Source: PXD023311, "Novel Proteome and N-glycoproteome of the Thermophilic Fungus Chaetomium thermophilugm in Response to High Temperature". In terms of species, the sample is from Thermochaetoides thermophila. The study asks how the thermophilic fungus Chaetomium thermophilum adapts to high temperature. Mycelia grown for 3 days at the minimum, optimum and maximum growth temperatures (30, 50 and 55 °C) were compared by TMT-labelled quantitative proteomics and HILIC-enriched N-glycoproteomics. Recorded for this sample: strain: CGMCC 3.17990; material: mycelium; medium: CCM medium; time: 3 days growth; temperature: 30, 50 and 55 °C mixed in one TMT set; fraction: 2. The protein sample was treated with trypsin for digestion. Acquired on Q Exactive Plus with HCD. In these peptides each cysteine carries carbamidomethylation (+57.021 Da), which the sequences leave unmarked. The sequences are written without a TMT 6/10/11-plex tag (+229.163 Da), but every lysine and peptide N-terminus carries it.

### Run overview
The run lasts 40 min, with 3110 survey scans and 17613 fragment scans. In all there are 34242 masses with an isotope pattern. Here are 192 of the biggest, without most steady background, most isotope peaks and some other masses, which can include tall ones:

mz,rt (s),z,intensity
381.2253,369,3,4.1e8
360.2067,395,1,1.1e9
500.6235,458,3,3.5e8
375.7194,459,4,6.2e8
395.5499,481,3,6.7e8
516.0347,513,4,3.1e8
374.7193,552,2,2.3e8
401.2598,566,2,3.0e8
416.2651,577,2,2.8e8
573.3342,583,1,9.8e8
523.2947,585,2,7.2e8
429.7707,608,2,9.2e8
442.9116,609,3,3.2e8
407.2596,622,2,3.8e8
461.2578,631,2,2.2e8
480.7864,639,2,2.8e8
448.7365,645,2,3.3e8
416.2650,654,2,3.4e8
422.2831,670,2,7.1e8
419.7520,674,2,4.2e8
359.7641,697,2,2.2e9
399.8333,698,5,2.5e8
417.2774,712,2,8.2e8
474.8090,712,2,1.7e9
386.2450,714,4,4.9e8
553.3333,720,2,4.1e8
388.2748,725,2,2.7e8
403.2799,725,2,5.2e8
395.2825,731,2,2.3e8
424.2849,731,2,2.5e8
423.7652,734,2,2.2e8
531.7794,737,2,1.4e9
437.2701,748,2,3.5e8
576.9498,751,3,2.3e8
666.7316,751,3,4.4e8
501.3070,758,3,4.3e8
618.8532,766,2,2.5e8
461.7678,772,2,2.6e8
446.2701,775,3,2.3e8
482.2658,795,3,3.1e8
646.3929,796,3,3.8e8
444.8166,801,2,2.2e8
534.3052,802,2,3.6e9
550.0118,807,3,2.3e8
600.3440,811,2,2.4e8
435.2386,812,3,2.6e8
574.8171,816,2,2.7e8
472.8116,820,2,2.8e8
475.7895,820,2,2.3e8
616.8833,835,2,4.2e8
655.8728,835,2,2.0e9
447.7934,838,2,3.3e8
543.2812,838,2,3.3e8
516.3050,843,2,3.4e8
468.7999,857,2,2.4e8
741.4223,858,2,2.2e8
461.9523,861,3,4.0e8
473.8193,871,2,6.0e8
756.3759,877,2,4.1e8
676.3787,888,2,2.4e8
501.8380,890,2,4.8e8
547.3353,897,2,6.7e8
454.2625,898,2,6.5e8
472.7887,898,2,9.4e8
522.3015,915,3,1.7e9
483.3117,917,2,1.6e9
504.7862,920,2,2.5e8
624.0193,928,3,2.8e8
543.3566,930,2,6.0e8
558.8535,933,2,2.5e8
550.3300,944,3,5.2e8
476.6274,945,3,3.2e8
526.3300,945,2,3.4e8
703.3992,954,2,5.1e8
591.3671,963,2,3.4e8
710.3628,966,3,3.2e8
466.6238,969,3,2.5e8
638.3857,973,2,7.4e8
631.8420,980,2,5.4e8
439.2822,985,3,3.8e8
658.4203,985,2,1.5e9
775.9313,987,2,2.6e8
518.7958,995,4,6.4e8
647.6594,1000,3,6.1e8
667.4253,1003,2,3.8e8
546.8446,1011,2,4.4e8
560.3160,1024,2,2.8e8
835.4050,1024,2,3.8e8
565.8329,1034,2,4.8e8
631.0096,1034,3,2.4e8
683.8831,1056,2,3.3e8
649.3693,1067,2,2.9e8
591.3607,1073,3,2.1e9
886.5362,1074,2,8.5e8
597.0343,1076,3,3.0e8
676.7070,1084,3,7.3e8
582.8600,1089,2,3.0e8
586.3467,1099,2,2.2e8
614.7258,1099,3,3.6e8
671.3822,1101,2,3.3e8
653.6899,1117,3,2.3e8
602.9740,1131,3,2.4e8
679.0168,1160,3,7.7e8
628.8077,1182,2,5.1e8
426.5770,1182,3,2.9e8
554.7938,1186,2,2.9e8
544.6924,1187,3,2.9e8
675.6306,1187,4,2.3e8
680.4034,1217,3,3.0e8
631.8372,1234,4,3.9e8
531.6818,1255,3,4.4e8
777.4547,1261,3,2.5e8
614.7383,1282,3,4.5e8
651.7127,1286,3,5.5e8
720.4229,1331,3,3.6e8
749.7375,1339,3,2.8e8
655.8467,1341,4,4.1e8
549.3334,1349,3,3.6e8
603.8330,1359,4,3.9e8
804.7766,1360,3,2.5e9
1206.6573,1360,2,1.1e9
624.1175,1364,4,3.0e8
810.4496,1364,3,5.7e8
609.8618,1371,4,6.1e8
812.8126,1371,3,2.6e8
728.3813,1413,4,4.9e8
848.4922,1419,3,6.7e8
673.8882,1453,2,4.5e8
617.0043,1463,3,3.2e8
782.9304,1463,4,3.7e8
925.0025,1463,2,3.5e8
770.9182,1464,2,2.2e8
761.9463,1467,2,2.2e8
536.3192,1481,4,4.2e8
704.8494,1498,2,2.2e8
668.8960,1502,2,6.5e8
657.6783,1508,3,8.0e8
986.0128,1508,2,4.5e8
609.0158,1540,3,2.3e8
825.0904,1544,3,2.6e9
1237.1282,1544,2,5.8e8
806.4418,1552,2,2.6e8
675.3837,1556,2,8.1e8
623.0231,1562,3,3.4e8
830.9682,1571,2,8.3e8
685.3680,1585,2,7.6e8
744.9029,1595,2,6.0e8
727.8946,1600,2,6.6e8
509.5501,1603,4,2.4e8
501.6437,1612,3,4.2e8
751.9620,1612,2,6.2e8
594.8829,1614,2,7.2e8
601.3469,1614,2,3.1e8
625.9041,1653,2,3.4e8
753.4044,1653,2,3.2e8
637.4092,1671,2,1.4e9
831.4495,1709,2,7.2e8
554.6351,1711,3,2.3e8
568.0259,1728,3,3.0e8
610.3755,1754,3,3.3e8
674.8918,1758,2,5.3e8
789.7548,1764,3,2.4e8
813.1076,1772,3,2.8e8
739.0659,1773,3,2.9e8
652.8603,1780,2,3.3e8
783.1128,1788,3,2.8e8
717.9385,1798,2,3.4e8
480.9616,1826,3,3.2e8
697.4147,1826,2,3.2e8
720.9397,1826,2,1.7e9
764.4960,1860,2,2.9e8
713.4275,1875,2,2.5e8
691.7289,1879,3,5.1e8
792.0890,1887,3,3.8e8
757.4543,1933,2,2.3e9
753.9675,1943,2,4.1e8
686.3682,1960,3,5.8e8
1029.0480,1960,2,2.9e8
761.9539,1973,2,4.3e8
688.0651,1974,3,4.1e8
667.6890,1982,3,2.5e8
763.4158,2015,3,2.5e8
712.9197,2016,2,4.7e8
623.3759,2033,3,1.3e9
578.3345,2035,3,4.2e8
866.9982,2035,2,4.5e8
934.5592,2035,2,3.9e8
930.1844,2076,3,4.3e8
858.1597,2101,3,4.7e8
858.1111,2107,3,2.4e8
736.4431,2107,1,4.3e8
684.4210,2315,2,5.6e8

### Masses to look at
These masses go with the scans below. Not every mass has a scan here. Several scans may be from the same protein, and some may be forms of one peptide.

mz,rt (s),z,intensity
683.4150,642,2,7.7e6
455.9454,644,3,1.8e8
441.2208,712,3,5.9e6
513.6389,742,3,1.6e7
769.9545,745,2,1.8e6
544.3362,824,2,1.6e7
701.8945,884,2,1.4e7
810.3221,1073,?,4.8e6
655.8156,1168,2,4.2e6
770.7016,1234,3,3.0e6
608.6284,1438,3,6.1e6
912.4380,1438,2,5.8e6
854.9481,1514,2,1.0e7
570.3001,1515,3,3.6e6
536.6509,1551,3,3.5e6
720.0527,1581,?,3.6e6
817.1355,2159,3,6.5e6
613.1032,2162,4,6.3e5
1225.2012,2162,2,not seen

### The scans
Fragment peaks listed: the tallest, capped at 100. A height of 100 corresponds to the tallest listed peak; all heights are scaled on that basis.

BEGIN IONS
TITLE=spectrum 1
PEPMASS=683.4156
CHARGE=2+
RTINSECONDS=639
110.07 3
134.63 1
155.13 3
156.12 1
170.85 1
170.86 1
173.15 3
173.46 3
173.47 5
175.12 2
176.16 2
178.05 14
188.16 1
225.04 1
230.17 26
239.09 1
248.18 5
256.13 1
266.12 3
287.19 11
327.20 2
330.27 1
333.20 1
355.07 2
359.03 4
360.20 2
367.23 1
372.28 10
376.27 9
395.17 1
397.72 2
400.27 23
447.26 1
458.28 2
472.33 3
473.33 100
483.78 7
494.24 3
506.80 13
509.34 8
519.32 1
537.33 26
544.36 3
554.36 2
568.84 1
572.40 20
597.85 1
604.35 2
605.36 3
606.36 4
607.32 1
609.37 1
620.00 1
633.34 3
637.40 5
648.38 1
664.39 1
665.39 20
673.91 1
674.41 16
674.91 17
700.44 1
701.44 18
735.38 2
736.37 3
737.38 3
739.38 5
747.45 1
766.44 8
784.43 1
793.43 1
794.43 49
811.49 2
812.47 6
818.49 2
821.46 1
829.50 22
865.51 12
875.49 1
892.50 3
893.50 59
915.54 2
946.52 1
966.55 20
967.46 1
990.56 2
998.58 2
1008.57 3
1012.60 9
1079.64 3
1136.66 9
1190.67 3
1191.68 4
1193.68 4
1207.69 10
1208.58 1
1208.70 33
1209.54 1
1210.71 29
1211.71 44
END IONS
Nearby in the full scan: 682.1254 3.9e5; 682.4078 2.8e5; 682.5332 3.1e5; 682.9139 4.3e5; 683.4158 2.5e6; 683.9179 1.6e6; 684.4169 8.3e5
Ranked matches: {"GLHQEVPK": "almost certain, 99%"}
Source protein: Proteasome subunit alpha type (CTHT_0059300, G0SD84, Chaetomium thermophilum)
Assignments: 376.27 y1 +K; 473.33 y2 +P; 572.40 y3 +V; 701.44 y4 +E; 829.50 y5 +Q; 966.55 y6 +H; 483.78 y6^2+; 1079.64 y7 +L; 287.19 b1 +G; 400.27 b2 +L; 537.33 b3 +H; 665.39 b4 +Q; 333.20 b4^2+; 794.43 b5 +E; 397.72 b5^2+; 893.50 b6 +V; 447.26 b6^2+; 990.56 b7 +P; 811.49 y5-18; 812.47 y5-17; 519.32 b3-18; 875.49 b6-18; 372.28 a2; 509.34 a3; 637.40 a4; 766.44 a5; 865.51 a6; 674.41 prec-18^2+; 674.91 prec-17^2+; 266.12 HQ internal; 395.17 HQE internal; 494.24 HQEV internal; 110.07 imm. H; 230.17 intact tag

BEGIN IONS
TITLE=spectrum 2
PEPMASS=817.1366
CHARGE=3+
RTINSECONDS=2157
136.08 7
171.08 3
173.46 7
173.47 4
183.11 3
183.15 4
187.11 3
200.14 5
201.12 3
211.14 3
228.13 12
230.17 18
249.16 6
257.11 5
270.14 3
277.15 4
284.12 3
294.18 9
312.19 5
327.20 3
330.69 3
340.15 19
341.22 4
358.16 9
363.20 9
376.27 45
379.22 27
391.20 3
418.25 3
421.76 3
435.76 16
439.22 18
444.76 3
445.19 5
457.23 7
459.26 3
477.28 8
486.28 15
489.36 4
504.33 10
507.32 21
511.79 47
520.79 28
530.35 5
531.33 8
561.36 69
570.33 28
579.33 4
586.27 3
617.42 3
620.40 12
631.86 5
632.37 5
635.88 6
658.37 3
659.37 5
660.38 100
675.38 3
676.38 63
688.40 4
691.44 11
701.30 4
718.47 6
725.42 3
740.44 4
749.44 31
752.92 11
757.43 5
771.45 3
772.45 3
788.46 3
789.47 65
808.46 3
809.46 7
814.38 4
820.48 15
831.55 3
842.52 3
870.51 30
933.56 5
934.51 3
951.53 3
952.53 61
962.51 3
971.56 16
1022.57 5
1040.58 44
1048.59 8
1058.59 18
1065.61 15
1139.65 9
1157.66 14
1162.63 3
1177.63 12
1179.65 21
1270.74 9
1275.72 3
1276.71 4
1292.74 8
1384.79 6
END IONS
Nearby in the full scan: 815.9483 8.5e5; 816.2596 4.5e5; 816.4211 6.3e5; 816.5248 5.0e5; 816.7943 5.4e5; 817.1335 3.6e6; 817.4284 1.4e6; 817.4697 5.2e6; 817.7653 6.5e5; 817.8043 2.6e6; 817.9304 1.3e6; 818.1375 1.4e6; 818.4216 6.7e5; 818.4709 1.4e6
Ranked matches: {"STLEPLTSVLNLYLDGQK": "almost certain, 99%"}
Source protein: Acetyl-CoA carboxylase-like protein (CTHT_0021690, G0S3L5, Chaetomium thermophilum)
Assignments: 376.27 y1 +K; 504.33 y2 +Q; 561.36 y3 +G; 676.38 y4 +D; 789.47 y5 +L; 952.53 y6 +Y; 1065.61 y7 +L; 1179.65 y8 +N; 1292.74 y9 +L; 418.25 b2 +ST; 531.33 b3 +L; 660.38 b4 +E; 757.43 b5 +P; 870.51 b6 +L; 971.56 b7 +T; 1058.59 b8 +S; 1157.66 b9 +V; 1270.74 b10 +L; 1384.79 b11 +N; 658.37 y4-18; 771.45 y5-18; 1048.59 y7-17; 1162.63 y8-17; 1275.72 y9-17; 951.53 y15-17^2+; 1040.58 b8-18; 1139.65 b9-18; 842.52 a6; 183.15 PL-28 internal; 187.11 SV internal; 200.14 LN-28 internal; 211.14 PL internal; 228.13 LN internal; 249.16 LY-28 internal; 277.15 LY internal; 294.18 PLT-18 internal; 312.19 PLT internal; 327.20 VLN internal; 341.22 LNL internal; 391.20 NLY internal; 136.08 imm. Y; 230.17 intact tag; 1276.71 y9-17 isotope

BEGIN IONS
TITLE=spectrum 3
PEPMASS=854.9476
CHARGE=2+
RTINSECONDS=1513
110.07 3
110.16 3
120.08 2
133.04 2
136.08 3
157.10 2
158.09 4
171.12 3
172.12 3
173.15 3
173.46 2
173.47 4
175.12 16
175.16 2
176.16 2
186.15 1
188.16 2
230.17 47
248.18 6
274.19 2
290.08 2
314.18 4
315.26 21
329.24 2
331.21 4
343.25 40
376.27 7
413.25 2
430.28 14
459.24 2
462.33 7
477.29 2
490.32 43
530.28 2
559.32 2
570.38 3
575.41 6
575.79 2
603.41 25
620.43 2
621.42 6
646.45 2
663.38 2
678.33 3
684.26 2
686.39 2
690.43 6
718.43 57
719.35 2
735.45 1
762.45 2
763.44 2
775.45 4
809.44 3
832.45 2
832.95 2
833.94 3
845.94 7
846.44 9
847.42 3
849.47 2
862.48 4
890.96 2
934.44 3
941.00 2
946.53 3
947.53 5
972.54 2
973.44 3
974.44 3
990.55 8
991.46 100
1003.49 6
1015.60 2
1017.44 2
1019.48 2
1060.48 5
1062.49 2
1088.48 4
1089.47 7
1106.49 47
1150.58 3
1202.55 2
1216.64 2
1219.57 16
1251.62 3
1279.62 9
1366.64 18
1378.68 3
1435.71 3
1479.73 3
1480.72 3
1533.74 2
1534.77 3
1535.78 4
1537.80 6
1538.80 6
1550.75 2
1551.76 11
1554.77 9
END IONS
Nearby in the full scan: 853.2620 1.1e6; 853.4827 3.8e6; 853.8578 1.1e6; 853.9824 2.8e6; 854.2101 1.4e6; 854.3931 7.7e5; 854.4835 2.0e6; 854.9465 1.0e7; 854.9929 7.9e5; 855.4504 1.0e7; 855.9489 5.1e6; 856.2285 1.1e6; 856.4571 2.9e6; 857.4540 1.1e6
Ranked matches: {"LFIN(+0.98)GSQCEVGVR": "almost certain, 99%"}
Source protein: Acetyl-CoA carboxylase-like protein (CTHT_0021690, G0S3L5, Chaetomium thermophilum)
Assignments: 175.12 y1 +R; 274.19 y2 +V; 331.21 y3 +G; 430.28 y4 +V; 559.32 y5 +E; 719.35 y6 +C; 934.44 y8 +SQ; 991.46 y9 +G; 1106.49 y10 +N(+0.98); 1219.57 y11 +I; 1366.64 y12 +F; 343.25 b1 +L; 490.32 b2 +F; 603.41 b3 +I; 718.43 b4 +N(+0.98); 775.45 b5 +G; 862.48 b6 +S; 990.55 b7 +Q; 1150.58 b8 +C; 1279.62 b9 +E; 1378.68 b10 +V; 1435.71 b11 +G; 1534.77 b12 +V; 158.09 y1-17; 314.18 y3-17; 413.25 y4-17; 973.44 y9-18; 974.44 y9-17; 1088.48 y10-18; 1089.47 y10-17; 1202.55 y11-17; 972.54 b7-18; 315.26 a1; 462.33 a2; 575.41 a3; 690.43 a4; 1251.62 a9; 845.94 prec-18^2+; 157.10 VG internal; 290.08 CE internal; 120.08 imm. F; 133.04 imm. C(cam); 230.17 intact tag; 846.44 prec-18^2+ isotope; 1535.78 b12 isotope

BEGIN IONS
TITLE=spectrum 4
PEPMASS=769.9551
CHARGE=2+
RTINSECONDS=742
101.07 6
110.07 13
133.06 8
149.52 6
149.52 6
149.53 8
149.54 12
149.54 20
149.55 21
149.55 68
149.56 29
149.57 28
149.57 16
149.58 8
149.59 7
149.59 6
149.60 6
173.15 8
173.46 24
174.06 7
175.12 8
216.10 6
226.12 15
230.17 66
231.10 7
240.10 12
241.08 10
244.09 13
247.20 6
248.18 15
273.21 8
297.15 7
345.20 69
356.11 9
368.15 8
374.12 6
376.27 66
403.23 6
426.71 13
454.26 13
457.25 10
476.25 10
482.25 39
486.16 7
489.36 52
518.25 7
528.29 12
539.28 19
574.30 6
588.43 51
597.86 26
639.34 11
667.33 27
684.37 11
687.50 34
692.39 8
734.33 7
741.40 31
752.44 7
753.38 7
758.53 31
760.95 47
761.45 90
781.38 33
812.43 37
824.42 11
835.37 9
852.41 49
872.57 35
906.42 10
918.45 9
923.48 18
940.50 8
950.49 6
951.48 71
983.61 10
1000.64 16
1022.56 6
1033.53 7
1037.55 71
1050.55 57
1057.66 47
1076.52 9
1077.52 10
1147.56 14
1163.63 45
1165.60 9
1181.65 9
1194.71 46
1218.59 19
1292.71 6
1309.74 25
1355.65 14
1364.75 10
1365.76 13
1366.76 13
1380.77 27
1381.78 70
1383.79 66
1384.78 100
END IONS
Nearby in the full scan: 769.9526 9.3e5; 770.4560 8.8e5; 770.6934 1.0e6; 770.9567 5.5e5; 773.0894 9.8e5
Ranked matches: {"DHGQNAVVLK": "almost certain, 99%"}
Source protein: Guanine nucleotide-exchange factor SEC12 (CTHT_0024240, G0S5B7, Chaetomium thermophilum)
Assignments: 376.27 y1 +K; 489.36 y2 +L; 588.43 y3 +V; 687.50 y4 +V; 758.53 y5 +A; 872.57 y6 +N; 1000.64 y7 +Q; 1057.66 y8 +G; 1194.71 y9 +H; 597.86 y9^2+; 345.20 b1 +D; 482.25 b2 +H; 539.28 b3 +G; 667.33 b4 +Q; 781.38 b5 +N; 852.41 b6 +A; 426.71 b6^2+; 951.48 b7 +V; 476.25 b7^2+; 1050.55 b8 +V; 1163.63 b9 +L; 983.61 y7-17; 1033.53 b8-17; 454.26 a2; 639.34 a4; 753.38 a5; 824.42 a6; 923.48 a7; 1022.56 a8; 760.95 prec-18^2+; 761.45 prec-17^2+; 101.07 imm. Q; 110.07 imm. H; 230.17 intact tag

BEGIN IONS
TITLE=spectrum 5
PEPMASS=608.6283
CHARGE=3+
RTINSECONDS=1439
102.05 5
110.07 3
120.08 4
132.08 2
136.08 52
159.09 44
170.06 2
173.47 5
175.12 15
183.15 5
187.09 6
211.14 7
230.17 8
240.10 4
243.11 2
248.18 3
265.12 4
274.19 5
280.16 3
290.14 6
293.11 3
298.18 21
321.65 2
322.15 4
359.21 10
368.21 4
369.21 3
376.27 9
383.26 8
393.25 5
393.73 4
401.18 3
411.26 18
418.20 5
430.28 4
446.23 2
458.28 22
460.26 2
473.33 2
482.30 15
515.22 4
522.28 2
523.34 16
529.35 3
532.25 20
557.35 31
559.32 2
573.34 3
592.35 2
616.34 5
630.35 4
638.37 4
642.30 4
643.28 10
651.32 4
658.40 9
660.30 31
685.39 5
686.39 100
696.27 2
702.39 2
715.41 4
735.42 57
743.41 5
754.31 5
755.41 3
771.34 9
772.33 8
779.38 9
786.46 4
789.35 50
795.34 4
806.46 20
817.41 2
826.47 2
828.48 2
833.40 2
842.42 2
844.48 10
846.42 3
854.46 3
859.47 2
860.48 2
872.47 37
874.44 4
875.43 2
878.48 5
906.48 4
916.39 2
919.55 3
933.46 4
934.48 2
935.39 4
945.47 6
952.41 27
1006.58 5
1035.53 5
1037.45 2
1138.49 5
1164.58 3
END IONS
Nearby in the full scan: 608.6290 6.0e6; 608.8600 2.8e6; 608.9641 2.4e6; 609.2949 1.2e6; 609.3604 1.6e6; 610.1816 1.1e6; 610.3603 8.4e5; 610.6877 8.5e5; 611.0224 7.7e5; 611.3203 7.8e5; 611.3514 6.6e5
Ranked matches: {"EVVEWYEQNQDR": "almost certain, 99%"}
Source protein: Acetyl-CoA carboxylase-like protein (CTHT_0021690, G0S3L5, Chaetomium thermophilum)
Assignments: 175.12 y1 +R; 290.14 y2 +D; 418.20 y3 +Q; 532.25 y4 +N; 660.30 y5 +Q; 789.35 y6 +E; 952.41 y7 +Y; 1138.49 y8 +W; 359.21 b1 +E; 458.28 b2 +V; 557.35 b3 +V; 686.39 b4 +E; 872.47 b5 +W; 1035.53 b6 +Y; 1164.58 b7 +E; 401.18 y3-17; 515.22 y4-17; 642.30 y5-18; 643.28 y5-17; 321.65 y5-18^2+; 771.34 y6-18; 935.39 y7-17; 854.46 b5-18; 430.28 a2; 529.35 a3; 658.40 a4; 844.48 a5; 243.11 QN internal; 265.12 YE-28 internal; 293.11 YE internal; 102.05 imm. E; 136.08 imm. Y; 159.09 imm. W; 230.17 intact tag

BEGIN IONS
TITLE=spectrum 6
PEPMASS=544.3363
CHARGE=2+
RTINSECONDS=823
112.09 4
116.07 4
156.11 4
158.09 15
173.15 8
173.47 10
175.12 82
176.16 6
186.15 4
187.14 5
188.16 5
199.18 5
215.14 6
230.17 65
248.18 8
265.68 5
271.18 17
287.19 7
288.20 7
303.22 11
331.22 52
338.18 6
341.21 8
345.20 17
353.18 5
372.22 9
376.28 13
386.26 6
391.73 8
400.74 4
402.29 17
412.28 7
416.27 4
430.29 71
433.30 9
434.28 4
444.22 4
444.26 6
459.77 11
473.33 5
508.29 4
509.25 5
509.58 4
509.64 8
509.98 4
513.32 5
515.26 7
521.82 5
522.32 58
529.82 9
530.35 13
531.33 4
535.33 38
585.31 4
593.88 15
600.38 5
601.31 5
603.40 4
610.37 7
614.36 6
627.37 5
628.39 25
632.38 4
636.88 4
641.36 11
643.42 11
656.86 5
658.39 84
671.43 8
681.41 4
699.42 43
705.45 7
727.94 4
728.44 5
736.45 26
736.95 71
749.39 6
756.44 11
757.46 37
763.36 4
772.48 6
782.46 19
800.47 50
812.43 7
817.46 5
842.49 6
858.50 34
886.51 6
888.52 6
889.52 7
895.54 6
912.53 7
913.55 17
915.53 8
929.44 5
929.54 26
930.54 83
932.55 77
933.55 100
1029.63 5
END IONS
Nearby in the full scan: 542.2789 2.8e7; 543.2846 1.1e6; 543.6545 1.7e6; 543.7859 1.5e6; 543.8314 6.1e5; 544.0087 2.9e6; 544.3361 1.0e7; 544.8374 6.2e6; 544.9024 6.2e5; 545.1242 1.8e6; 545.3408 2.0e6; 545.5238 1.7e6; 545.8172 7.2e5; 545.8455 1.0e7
Ranked matches: {"TVPTATLR": "almost certain, 99%"}
Source protein: Guanine nucleotide-exchange factor SEC12 (CTHT_0024240, G0S5B7, Chaetomium thermophilum)
Assignments: 175.12 y1 +R; 288.20 y2 +L; 658.39 y6; 757.46 y7 +V; 331.22 b1 +T; 430.29 b2 +V; 628.39 b4 +PT; 699.42 b5 +A; 800.47 b6 +T; 913.55 b7 +L; 158.09 y1-17; 271.18 y2-17; 372.22 y3-17; 641.36 y6-17; 412.28 b2-18; 610.37 b4-18; 681.41 b5-18; 782.46 b6-18; 895.54 b7-18; 303.22 a1; 402.29 a2; 671.43 a5; 772.48 a6; 535.33 prec-18^2+; 112.09 imm. R-17; 230.17 intact tag

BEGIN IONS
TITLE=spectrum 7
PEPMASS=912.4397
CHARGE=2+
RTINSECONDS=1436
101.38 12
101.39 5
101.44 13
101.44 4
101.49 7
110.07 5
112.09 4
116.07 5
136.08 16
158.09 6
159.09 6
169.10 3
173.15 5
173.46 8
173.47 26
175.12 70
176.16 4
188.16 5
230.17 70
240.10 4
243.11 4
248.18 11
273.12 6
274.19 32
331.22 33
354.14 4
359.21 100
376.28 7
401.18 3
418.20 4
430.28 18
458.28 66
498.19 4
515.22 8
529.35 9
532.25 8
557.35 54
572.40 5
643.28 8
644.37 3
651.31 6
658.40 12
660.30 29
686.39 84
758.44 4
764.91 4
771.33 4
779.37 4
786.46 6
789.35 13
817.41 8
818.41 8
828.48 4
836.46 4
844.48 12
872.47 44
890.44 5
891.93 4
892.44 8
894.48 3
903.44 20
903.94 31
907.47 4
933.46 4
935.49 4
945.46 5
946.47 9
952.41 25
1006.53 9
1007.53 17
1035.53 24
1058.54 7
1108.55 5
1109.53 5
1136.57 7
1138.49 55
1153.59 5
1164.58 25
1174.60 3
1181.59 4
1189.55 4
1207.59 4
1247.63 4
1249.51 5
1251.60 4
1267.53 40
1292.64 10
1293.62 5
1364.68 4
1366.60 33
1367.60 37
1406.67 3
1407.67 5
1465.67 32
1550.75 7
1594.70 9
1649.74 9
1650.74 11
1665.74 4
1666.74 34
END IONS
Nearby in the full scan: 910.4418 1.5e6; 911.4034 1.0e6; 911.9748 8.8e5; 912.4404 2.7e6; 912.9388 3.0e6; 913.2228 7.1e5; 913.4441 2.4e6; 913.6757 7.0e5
The same neutral mass as scan 5, at another charge and at about the same time. Recurring here: scan 5's b7, y1, y3, y4, y5, y6, y7 and y8.
Ranked matches: {"EVVEWYEQNQDR": "almost certain, 99%"}
Source protein: Acetyl-CoA carboxylase-like protein (CTHT_0021690, G0S3L5, Chaetomium thermophilum)
Assignments: 175.12 y1 +R; 418.20 y3 +QD; 532.25 y4 +N; 660.30 y5 +Q; 789.35 y6 +E; 952.41 y7 +Y; 1138.49 y8 +W; 1267.53 y9 +E; 1366.60 y10 +V; 1465.67 y11 +V; 359.21 b1 +E; 458.28 b2 +V; 557.35 b3 +V; 686.39 b4 +E; 872.47 b5 +W; 1035.53 b6 +Y; 1164.58 b7 +E; 1292.64 b8 +Q; 1406.67 b9 +N; 158.09 y1-17; 273.12 y2-17; 401.18 y3-17; 515.22 y4-17; 643.28 y5-17; 771.33 y6-18; 1249.51 y9-18; 331.22 a1; 430.28 a2; 529.35 a3; 658.40 a4; 844.48 a5; 1007.53 a6; 1136.57 a7; 903.44 prec-18^2+; 243.11 QN internal; 112.09 imm. R-17; 136.08 imm. Y; 159.09 imm. W; 230.17 intact tag; 903.94 prec-18^2+ isotope; 1367.60 y10 isotope; 1407.67 b9 isotope

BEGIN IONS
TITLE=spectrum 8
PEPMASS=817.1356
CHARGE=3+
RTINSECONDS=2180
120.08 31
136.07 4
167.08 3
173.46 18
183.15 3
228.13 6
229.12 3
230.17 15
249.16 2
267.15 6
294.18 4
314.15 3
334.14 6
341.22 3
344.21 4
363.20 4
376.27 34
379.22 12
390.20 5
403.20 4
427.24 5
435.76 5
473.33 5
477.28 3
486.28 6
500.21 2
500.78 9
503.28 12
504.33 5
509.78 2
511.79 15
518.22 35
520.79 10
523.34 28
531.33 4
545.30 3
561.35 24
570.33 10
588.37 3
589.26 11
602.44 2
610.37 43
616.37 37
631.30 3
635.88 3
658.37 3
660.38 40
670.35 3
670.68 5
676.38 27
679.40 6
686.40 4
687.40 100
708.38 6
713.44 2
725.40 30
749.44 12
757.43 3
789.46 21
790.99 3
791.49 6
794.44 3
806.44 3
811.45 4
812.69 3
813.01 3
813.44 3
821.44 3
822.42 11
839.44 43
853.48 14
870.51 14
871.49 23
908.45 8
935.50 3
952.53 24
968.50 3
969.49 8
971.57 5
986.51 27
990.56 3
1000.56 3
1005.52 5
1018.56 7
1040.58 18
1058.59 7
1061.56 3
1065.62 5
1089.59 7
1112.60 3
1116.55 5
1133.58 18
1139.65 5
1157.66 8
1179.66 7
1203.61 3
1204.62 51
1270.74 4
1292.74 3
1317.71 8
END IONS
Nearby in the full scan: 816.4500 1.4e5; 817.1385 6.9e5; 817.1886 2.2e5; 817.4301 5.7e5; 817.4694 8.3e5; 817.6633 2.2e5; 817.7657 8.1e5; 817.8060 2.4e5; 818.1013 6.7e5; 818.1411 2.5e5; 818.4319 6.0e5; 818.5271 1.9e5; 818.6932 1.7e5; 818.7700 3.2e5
The same precursor as scan 2 and at about the same time. The peaks in common include scan 2's y2, y3, y4, y5, y6, y7, y8 and y9.
Ranked matches: {"STLEPLTSVLNLYLDGQK": "almost certain, 99%"}
Source protein: Acetyl-CoA carboxylase-like protein (CTHT_0021690, G0S3L5, Chaetomium thermophilum)
Assignments: 376.27 y1 +K; 504.33 y2 +Q; 561.35 y3 +G; 676.38 y4 +D; 789.46 y5 +L; 952.53 y6 +Y; 1065.62 y7 +L; 1179.66 y8 +N; 1292.74 y9 +L; 531.33 b3 +STL; 660.38 b4 +E; 757.43 b5 +P; 870.51 b6 +L; 971.57 b7 +T; 1058.59 b8 +S; 1157.66 b9 +V; 1270.74 b10 +L; 658.37 y4-18; 935.50 y6-17; 687.40 y10-18^2+; 1040.58 b8-18; 1139.65 b9-18; 341.22 LNL internal; 136.07 imm. Y; 230.17 intact tag

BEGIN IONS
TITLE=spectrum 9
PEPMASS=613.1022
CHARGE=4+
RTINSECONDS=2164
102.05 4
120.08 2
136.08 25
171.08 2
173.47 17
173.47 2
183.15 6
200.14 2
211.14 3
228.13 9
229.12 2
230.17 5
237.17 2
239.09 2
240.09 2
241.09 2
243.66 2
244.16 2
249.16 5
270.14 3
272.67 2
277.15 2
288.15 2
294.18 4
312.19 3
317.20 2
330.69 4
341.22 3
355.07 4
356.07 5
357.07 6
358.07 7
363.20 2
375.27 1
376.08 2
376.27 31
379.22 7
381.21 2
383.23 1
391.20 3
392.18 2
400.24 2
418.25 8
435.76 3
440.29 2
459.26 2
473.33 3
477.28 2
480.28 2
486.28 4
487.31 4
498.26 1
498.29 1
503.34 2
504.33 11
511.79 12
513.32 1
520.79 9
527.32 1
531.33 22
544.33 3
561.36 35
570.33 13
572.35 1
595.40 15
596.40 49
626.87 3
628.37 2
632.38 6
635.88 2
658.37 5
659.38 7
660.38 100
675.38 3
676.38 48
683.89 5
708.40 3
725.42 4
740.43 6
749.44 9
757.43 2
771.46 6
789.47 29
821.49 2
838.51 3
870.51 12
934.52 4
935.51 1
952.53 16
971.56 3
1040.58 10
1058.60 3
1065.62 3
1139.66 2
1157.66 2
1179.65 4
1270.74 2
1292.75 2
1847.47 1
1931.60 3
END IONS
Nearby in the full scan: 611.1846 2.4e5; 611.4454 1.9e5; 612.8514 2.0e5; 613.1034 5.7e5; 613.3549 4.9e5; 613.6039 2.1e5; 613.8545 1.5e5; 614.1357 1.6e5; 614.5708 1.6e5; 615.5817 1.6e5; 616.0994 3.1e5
The same neutral mass as scan 8, in a different charge state and at about the same time. The peaks in common include scan 8's y1, y2, y3, y4, y5, y6, y7 and y8.
Ranked matches: {"STLEPLTSVLNLYLDGQK": "almost certain, 99%"}
Source protein: Acetyl-CoA carboxylase-like protein (CTHT_0021690, G0S3L5, Chaetomium thermophilum)
Assignments: 376.27 y1 +K; 504.33 y2 +Q; 561.36 y3 +G; 676.38 y4 +D; 789.47 y5 +L; 952.53 y6 +Y; 1065.62 y7 +L; 1179.65 y8 +N; 317.20 b1 +S; 418.25 b2 +T; 531.33 b3 +L; 660.38 b4 +E; 757.43 b5 +P; 870.51 b6 +L; 971.56 b7 +T; 1058.60 b8 +S; 1157.66 b9 +V; 1270.74 b10 +L; 487.31 y2-17; 244.16 y2-17^2+; 544.33 y3-17; 272.67 y3-17^2+; 658.37 y4-18; 771.46 y5-18; 934.52 y6-18; 400.24 b2-18; 513.32 b3-18; 1040.58 b8-18; 1139.66 b9-18; 503.34 a3; 632.38 a4; 183.15 PL-28 internal; 200.14 LN-28 internal; 211.14 PL internal; 228.13 LN internal; 229.12 LD internal; 249.16 LY-28 internal; 270.14 TSV-18 internal; 277.15 LY internal; 288.15 TSV internal; 294.18 PLT-18 internal; 312.19 PLT internal; 341.22 LNL internal; 391.20 NLY internal; 392.18 YLD internal; 440.29 VLNL internal; 498.29 PLTSV internal; 102.05 imm. E; 136.08 imm. Y; 230.17 intact tag

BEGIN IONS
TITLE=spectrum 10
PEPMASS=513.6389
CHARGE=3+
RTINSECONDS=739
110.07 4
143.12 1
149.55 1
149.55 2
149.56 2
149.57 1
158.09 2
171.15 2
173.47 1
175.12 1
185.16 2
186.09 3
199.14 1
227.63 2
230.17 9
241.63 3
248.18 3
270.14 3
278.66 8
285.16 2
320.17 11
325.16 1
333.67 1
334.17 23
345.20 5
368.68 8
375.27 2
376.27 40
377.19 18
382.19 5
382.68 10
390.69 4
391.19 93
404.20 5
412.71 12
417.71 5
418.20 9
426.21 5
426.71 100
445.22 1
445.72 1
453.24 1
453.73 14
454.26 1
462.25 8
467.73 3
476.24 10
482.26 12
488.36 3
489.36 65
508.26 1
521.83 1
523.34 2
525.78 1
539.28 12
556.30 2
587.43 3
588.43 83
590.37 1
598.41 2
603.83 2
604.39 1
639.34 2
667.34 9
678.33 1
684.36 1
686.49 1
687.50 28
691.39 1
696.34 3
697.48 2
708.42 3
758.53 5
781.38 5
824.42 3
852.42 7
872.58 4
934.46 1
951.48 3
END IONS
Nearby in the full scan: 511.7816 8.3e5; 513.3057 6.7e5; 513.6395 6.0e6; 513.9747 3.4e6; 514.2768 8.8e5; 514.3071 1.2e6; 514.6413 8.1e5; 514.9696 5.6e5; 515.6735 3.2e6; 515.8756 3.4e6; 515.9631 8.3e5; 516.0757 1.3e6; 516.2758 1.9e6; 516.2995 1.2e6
Same neutral mass as scan 4, in a different charge state and at about the same time. The peaks in common include scan 4's b7, b7^2+, y1, y2, y3, y4, y5 and y6.
Ranked matches: {"DHGQNAVVLK": "almost certain, 99%"}
Source protein: Guanine nucleotide-exchange factor SEC12 (CTHT_0024240, G0S5B7, Chaetomium thermophilum)
Assignments: 376.27 y1 +K; 489.36 y2 +L; 588.43 y3 +V; 687.50 y4 +V; 758.53 y5 +A; 872.58 y6 +N; 345.20 b1 +D; 482.26 b2 +H; 241.63 b2^2+; 539.28 b3 +G; 270.14 b3^2+; 667.34 b4 +Q; 334.17 b4^2+; 781.38 b5 +N; 391.19 b5^2+; 852.42 b6 +A; 426.71 b6^2+; 951.48 b7 +V; 476.24 b7^2+; 525.78 b8^2+ +V; 325.16 b4-18^2+; 382.19 b5-18^2+; 382.68 b5-17^2+; 417.71 b6-18^2+; 418.20 b6-17^2+; 934.46 b7-17; 467.73 b7-17^2+; 454.26 a2; 639.34 a4; 824.42 a6; 158.09 GQ-28 internal; 171.15 VV-28 internal; 186.09 GQ internal; 199.14 VV internal; 285.16 NAV internal; 110.07 imm. H; 230.17 intact tag

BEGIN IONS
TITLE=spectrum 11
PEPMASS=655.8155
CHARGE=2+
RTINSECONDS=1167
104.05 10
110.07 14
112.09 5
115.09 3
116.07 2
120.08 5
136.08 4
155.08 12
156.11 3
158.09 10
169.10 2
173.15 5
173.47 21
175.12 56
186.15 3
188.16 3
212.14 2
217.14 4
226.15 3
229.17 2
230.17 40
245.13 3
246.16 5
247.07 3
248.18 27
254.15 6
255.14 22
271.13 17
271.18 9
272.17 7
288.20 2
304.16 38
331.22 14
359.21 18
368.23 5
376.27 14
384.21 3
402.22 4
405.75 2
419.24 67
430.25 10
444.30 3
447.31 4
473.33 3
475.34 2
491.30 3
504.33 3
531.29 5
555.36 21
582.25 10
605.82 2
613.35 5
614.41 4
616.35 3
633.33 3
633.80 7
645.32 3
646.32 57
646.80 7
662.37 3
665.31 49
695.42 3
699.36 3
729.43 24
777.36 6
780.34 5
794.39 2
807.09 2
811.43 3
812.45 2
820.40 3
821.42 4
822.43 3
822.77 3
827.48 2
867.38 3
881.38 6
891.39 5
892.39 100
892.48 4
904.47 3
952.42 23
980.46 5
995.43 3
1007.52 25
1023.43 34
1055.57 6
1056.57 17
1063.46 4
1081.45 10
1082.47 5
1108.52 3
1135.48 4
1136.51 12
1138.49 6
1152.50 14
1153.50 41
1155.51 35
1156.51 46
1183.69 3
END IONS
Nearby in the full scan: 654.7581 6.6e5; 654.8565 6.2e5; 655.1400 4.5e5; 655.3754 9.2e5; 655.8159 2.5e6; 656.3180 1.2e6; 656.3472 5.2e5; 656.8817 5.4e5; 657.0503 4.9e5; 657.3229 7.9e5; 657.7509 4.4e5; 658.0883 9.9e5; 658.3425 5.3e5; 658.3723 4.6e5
Ranked matches: {"EATDMDMLR": "almost certain, 99%"}
Source protein: Guanine nucleotide-exchange factor SEC12 (CTHT_0024240, G0S5B7, Chaetomium thermophilum)
Assignments: 175.12 y1 +R; 288.20 y2 +L; 419.24 y3 +M; 665.31 y5 +MD; 780.34 y6 +D; 881.38 y7 +T; 952.42 y8 +A; 359.21 b1 +E; 430.25 b2 +A; 531.29 b3 +T; 646.32 b4 +D; 777.36 b5 +M; 892.39 b6 +D; 1023.43 b7 +M; 1136.51 b8 +L; 158.09 y1-17; 271.18 y2-17; 402.22 y3-17; 331.22 a1; 995.43 a7; 1108.52 a8; 646.80 prec-18^2+; 217.14 ML-28 internal; 245.13 ML internal; 247.07 DM internal; 104.05 imm. M; 112.09 imm. R-17; 230.17 intact tag

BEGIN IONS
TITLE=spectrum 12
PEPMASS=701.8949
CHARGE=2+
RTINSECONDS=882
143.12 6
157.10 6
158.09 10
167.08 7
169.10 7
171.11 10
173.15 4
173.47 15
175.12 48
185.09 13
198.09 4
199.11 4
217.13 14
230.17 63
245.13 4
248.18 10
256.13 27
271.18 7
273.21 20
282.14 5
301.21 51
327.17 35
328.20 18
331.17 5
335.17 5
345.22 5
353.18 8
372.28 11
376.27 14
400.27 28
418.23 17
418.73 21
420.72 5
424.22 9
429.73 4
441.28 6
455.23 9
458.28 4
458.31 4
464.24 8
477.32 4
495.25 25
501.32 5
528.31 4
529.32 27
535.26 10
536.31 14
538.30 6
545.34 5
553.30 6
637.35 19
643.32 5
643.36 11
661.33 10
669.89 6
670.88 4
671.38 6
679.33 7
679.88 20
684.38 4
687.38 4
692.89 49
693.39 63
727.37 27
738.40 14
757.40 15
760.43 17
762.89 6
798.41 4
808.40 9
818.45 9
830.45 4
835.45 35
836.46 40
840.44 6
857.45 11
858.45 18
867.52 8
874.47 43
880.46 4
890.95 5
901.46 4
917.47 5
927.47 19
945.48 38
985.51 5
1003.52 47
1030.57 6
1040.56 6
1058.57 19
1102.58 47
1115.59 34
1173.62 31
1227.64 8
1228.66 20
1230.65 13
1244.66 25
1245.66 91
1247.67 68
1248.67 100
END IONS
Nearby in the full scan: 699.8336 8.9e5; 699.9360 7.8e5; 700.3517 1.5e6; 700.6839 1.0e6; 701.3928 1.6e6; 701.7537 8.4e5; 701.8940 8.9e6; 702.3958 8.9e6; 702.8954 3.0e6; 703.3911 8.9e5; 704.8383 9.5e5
Ranked matches: {"AVENGGTSIGIR": "almost certain, 99%"}
Source protein: Proteasome subunit alpha type (CTHT_0059300, G0SD84, Chaetomium thermophilum)
Assignments: 175.12 y1 +R; 345.22 y3 +GI; 458.31 y4 +I; 545.34 y5 +S; 760.43 y8 +GGT; 874.47 y9 +N; 1003.52 y10 +E; 1102.58 y11 +V; 301.21 b1 +A; 400.27 b2 +V; 529.32 b3 +E; 643.36 b4 +N; 757.40 b6 +GG; 858.45 b7 +T; 945.48 b8 +S; 1058.57 b9 +I; 1115.59 b10 +G; 158.09 y1-17; 271.18 y2-17; 328.20 y3-17; 441.28 y4-17; 528.31 y5-17; 857.45 y9-17; 985.51 y10-18; 840.44 b7-18; 927.47 b8-18; 1040.56 b9-18; 273.21 a1; 372.28 a2; 501.32 a3; 830.45 a7; 1030.57 a9; 692.89 prec-18^2+; 693.39 prec-17^2+; 143.12 IG-28 internal; 171.11 IG internal; 230.17 intact tag

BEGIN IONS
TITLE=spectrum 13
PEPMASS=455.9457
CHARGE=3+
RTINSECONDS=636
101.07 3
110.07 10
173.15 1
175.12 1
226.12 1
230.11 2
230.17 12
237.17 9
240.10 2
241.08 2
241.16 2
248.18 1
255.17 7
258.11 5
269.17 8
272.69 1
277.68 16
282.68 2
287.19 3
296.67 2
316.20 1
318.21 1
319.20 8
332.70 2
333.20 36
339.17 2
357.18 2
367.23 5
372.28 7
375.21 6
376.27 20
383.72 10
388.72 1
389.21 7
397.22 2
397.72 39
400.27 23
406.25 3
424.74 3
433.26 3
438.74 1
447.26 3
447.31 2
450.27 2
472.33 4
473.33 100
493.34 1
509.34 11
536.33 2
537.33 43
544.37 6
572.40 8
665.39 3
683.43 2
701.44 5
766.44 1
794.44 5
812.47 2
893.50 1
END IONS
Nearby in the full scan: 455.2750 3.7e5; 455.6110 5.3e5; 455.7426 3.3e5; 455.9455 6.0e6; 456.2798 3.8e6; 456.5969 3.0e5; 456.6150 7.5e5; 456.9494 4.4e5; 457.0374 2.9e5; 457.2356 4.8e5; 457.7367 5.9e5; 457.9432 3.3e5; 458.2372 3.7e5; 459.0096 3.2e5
Same neutral mass as scan 1, at another charge and at about the same time. The peaks in common include scan 1's b5, b5^2+, b6, b6^2+, y1, y2, y3 and y4.
Ranked matches: {"GLHQEVPK": "almost certain, 99%"}
Source protein: Proteasome subunit alpha type (CTHT_0059300, G0SD84, Chaetomium thermophilum)
Assignments: 376.27 y1 +K; 473.33 y2 +P; 237.17 y2^2+; 572.40 y3 +V; 701.44 y4 +E; 287.19 b1 +G; 400.27 b2 +L; 537.33 b3 +H; 269.17 b3^2+; 665.39 b4 +Q; 333.20 b4^2+; 794.44 b5 +E; 397.72 b5^2+; 893.50 b6 +V; 447.26 b6^2+; 683.43 y4-18; 812.47 y5-17; 406.25 y5-18^2+; 388.72 b5-18^2+; 389.21 b5-17^2+; 438.74 b6-17^2+; 372.28 a2; 509.34 a3; 766.44 a5; 450.27 prec-17^3+; 230.11 QE-28 internal; 240.10 QE-18 internal; 258.11 QE internal; 339.17 QEV-18 internal; 357.18 QEV internal; 101.07 imm. Q; 110.07 imm. H; 230.17 intact tag

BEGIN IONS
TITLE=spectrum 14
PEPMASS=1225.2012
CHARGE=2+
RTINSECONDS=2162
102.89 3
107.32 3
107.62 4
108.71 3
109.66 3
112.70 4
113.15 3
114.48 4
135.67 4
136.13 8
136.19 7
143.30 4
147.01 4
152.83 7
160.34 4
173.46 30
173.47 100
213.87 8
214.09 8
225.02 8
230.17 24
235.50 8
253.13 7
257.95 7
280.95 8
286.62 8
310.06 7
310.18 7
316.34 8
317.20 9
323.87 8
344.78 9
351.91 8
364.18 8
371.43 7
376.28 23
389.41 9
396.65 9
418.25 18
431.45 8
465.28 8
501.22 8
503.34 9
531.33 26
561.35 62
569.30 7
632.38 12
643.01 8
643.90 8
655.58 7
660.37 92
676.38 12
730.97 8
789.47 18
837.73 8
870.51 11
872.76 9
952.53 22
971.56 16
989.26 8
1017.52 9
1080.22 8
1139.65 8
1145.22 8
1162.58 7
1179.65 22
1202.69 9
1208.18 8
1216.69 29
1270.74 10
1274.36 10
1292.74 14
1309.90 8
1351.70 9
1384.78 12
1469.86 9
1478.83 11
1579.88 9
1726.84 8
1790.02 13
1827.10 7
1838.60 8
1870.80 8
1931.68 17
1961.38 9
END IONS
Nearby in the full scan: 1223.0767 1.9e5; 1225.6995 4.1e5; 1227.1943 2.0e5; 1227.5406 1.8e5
The same neutral mass as scan 2, in a different charge state and at about the same time. Shared peaks include scan 2's b11, y1, y3, y4, y5, y6, y8 and y9.
Ranked matches: {"STLEPLTSVLNLYLDGQK": "almost certain, 99%"}
Source protein: Acetyl-CoA carboxylase-like protein (CTHT_0021690, G0S3L5, Chaetomium thermophilum)
Assignments: 376.28 y1 +K; 561.35 y3 +GQ; 676.38 y4 +D; 789.47 y5 +L; 952.53 y6 +Y; 1179.65 y8 +NL; 1292.74 y9 +L; 1478.83 y11 +SV; 1579.88 y12 +T; 1790.02 y14 +PL; 317.20 b1 +S; 418.25 b2 +T; 531.33 b3 +L; 660.37 b4 +E; 870.51 b6 +PL; 971.56 b7 +T; 1270.74 b10 +SVL; 1384.78 b11 +N; 1139.65 b9-18; 503.34 a3; 632.38 a4; 1216.69 prec-17^2+; 230.17 intact tag

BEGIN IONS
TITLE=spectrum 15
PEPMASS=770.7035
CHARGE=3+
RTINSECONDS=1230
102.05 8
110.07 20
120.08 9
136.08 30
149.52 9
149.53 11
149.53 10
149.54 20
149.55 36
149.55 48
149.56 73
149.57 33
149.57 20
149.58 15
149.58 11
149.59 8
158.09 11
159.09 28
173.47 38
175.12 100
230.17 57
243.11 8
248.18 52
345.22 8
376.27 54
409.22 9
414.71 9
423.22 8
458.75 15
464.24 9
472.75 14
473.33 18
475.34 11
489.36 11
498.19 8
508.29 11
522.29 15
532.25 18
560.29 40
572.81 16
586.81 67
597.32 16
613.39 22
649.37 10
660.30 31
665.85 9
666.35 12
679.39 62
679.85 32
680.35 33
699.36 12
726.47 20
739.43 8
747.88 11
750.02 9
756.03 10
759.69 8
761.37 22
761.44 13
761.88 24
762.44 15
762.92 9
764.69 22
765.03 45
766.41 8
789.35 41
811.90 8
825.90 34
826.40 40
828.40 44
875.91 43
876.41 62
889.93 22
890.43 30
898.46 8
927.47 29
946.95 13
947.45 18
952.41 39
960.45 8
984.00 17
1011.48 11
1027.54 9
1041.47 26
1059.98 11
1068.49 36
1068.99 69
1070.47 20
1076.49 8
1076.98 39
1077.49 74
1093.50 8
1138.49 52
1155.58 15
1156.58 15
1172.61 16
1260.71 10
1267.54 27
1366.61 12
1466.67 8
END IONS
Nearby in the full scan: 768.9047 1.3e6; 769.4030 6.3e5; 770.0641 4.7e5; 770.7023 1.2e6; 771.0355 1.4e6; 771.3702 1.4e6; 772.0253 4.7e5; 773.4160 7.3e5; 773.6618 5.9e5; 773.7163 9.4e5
Against scan 7, the neutral mass is about 486.22 Da heavier. Shared peaks include scan 7's y1, y4, y5, y6, y7, y8, y9 and y10. Moved by the same mass: that scan's b4 to 1172.61 (b8 here).
Ranked matches: {"TNDREVVEWYEQNQDR": "almost certain, 99%"}
Source protein: Acetyl-CoA carboxylase-like protein (CTHT_0021690, G0S3L5, Chaetomium thermophilum)
Assignments: 175.12 y1 +R; 532.25 y4 +NQD; 660.30 y5 +Q; 789.35 y6 +E; 952.41 y7 +Y; 1138.49 y8 +W; 1267.54 y9 +E; 1366.61 y10 +V; 875.91 y13^2+ +REV; 560.29 b3 +TND; 423.22 b5^2+ +RE; 472.75 b6^2+ +V; 522.29 b7^2+ +V; 1172.61 b8 +E; 586.81 b8^2+; 679.85 b9^2+ +W; 761.37 b10^2+ +Y; 825.90 b11^2+ +E; 889.93 b12^2+ +Q; 946.95 b13^2+ +N; 1068.49 b15^2+ +QD; 158.09 y1-17; 699.36 b4-17; 828.40 b5-17; 414.71 b5-17^2+; 927.47 b6-17; 464.24 b6-17^2+; 1155.58 b8-17; 1059.98 b15-17^2+; 764.69 prec-18^3+; 765.03 prec-17^3+; 102.05 imm. E; 136.08 imm. Y; 159.09 imm. W; 230.17 intact tag; 680.35 b9^2+ isotope; 761.88 b10^2+ isotope; 826.40 b11^2+ isotope; 876.41 y13^2+ isotope; 890.43 b12^2+ isotope; 947.45 b13^2+ isotope; 1068.99 b15^2+ isotope; 1156.58 b8-17 isotope

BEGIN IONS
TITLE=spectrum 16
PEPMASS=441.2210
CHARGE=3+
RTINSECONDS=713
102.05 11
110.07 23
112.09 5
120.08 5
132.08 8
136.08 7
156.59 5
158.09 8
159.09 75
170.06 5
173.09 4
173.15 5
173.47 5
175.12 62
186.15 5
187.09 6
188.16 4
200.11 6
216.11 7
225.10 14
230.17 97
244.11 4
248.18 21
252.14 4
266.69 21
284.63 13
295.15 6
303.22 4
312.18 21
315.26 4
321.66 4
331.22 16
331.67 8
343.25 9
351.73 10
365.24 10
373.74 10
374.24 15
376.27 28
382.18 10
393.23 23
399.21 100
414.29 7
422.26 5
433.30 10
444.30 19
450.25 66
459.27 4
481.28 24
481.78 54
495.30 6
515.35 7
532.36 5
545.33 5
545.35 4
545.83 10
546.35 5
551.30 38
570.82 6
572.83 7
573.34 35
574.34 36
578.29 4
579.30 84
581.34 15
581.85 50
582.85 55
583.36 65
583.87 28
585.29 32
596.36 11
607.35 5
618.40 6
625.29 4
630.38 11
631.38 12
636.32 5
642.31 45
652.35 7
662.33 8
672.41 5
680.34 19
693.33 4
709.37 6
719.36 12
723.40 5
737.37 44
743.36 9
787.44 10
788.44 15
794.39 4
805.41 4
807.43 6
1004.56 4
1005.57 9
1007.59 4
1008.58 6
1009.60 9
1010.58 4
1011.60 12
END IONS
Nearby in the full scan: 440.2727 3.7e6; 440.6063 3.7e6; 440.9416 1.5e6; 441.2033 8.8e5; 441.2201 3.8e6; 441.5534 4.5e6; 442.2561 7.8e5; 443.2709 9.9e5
Ranked matches: {"YGETGWSHR": "almost certain, 99%"}
Source protein: Acetyl-CoA carboxylase-like protein (CTHT_0021690, G0S3L5, Chaetomium thermophilum)
Assignments: 175.12 y1 +R; 312.18 y2 +H; 156.59 y2^2+; 399.21 y3 +S; 200.11 y3^2+; 585.29 y4 +W; 642.31 y5 +G; 321.66 y5^2+; 743.36 y6 +T; 393.23 b1 +Y; 450.25 b2 +G; 579.30 b3 +E; 680.34 b4 +T; 737.37 b5 +G; 158.09 y1-17; 295.15 y2-17; 382.18 y3-17; 284.63 y4-17^2+; 625.29 y5-17; 662.33 b4-18; 719.36 b5-18; 365.24 a1; 422.26 a2; 551.30 a3; 652.35 a4; 709.37 a5; 216.11 GW-28 internal; 225.10 SH internal; 244.11 GW internal; 102.05 imm. E; 110.07 imm. H; 112.09 imm. R-17; 136.08 imm. Y; 159.09 imm. W; 230.17 intact tag

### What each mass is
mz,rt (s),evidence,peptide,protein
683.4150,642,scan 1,GLHQEVPK,Proteasome subunit alpha type (G0SD84)
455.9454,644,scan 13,GLHQEVPK,Proteasome subunit alpha type (G0SD84)
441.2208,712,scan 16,YGETGWSHR,Acetyl-CoA carboxylase-like protein (G0S3L5)
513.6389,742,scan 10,DHGQNAVVLK,Guanine nucleotide-exchange factor SEC12 (G0S5B7)
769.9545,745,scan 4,DHGQNAVVLK,Guanine nucleotide-exchange factor SEC12 (G0S5B7)
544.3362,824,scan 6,TVPTATLR,Guanine nucleotide-exchange factor SEC12 (G0S5B7)
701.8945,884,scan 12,AVENGGTSIGIR,Proteasome subunit alpha type (G0SD84)
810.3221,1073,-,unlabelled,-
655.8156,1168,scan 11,EATDMDMLR,Guanine nucleotide-exchange factor SEC12 (G0S5B7)
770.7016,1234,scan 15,TNDREVVEWYEQNQDR,Acetyl-CoA carboxylase-like protein (G0S3L5)
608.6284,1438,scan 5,EVVEWYEQNQDR,Acetyl-CoA carboxylase-like protein (G0S3L5)
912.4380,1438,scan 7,EVVEWYEQNQDR,Acetyl-CoA carboxylase-like protein (G0S3L5)
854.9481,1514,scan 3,LFIN(+0.98)GSQCEVGVR,Acetyl-CoA carboxylase-like protein (G0S3L5)
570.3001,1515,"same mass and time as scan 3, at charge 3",LFIN(+0.98)GSQCEVGVR,Acetyl-CoA carboxylase-like protein (G0S3L5)
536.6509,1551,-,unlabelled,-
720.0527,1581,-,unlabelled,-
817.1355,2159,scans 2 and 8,STLEPLTSVLNLYLDGQK,Acetyl-CoA carboxylase-like protein (G0S3L5)
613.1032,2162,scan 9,STLEPLTSVLNLYLDGQK,Acetyl-CoA carboxylase-like protein (G0S3L5)
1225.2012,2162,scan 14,STLEPLTSVLNLYLDGQK,Acetyl-CoA carboxylase-like protein (G0S3L5)

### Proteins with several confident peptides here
- Scans 1, 12 and 13: 2 peptides of Proteasome subunit alpha type (CTHT_0059300, G0SD84, Chaetomium thermophilum). These scans cover residues 30-41 and 254-261 of its 295 residues.
- Scans 2, 3, 5, 7, 8, 9, 14, 15 and 16: 5 peptides of Acetyl-CoA carboxylase-like protein (CTHT_0021690, G0S3L5, Chaetomium thermophilum). These scans cover residues 642-654, 902-919, 1057-1065 and 2224-2239 of its 2297 residues.
- Scans 4, 6, 10 and 11: 3 peptides of Guanine nucleotide-exchange factor SEC12 (CTHT_0024240, G0S5B7, Chaetomium thermophilum). These scans cover residues 2-9, 212-220 and 543-552 of its 629 residues.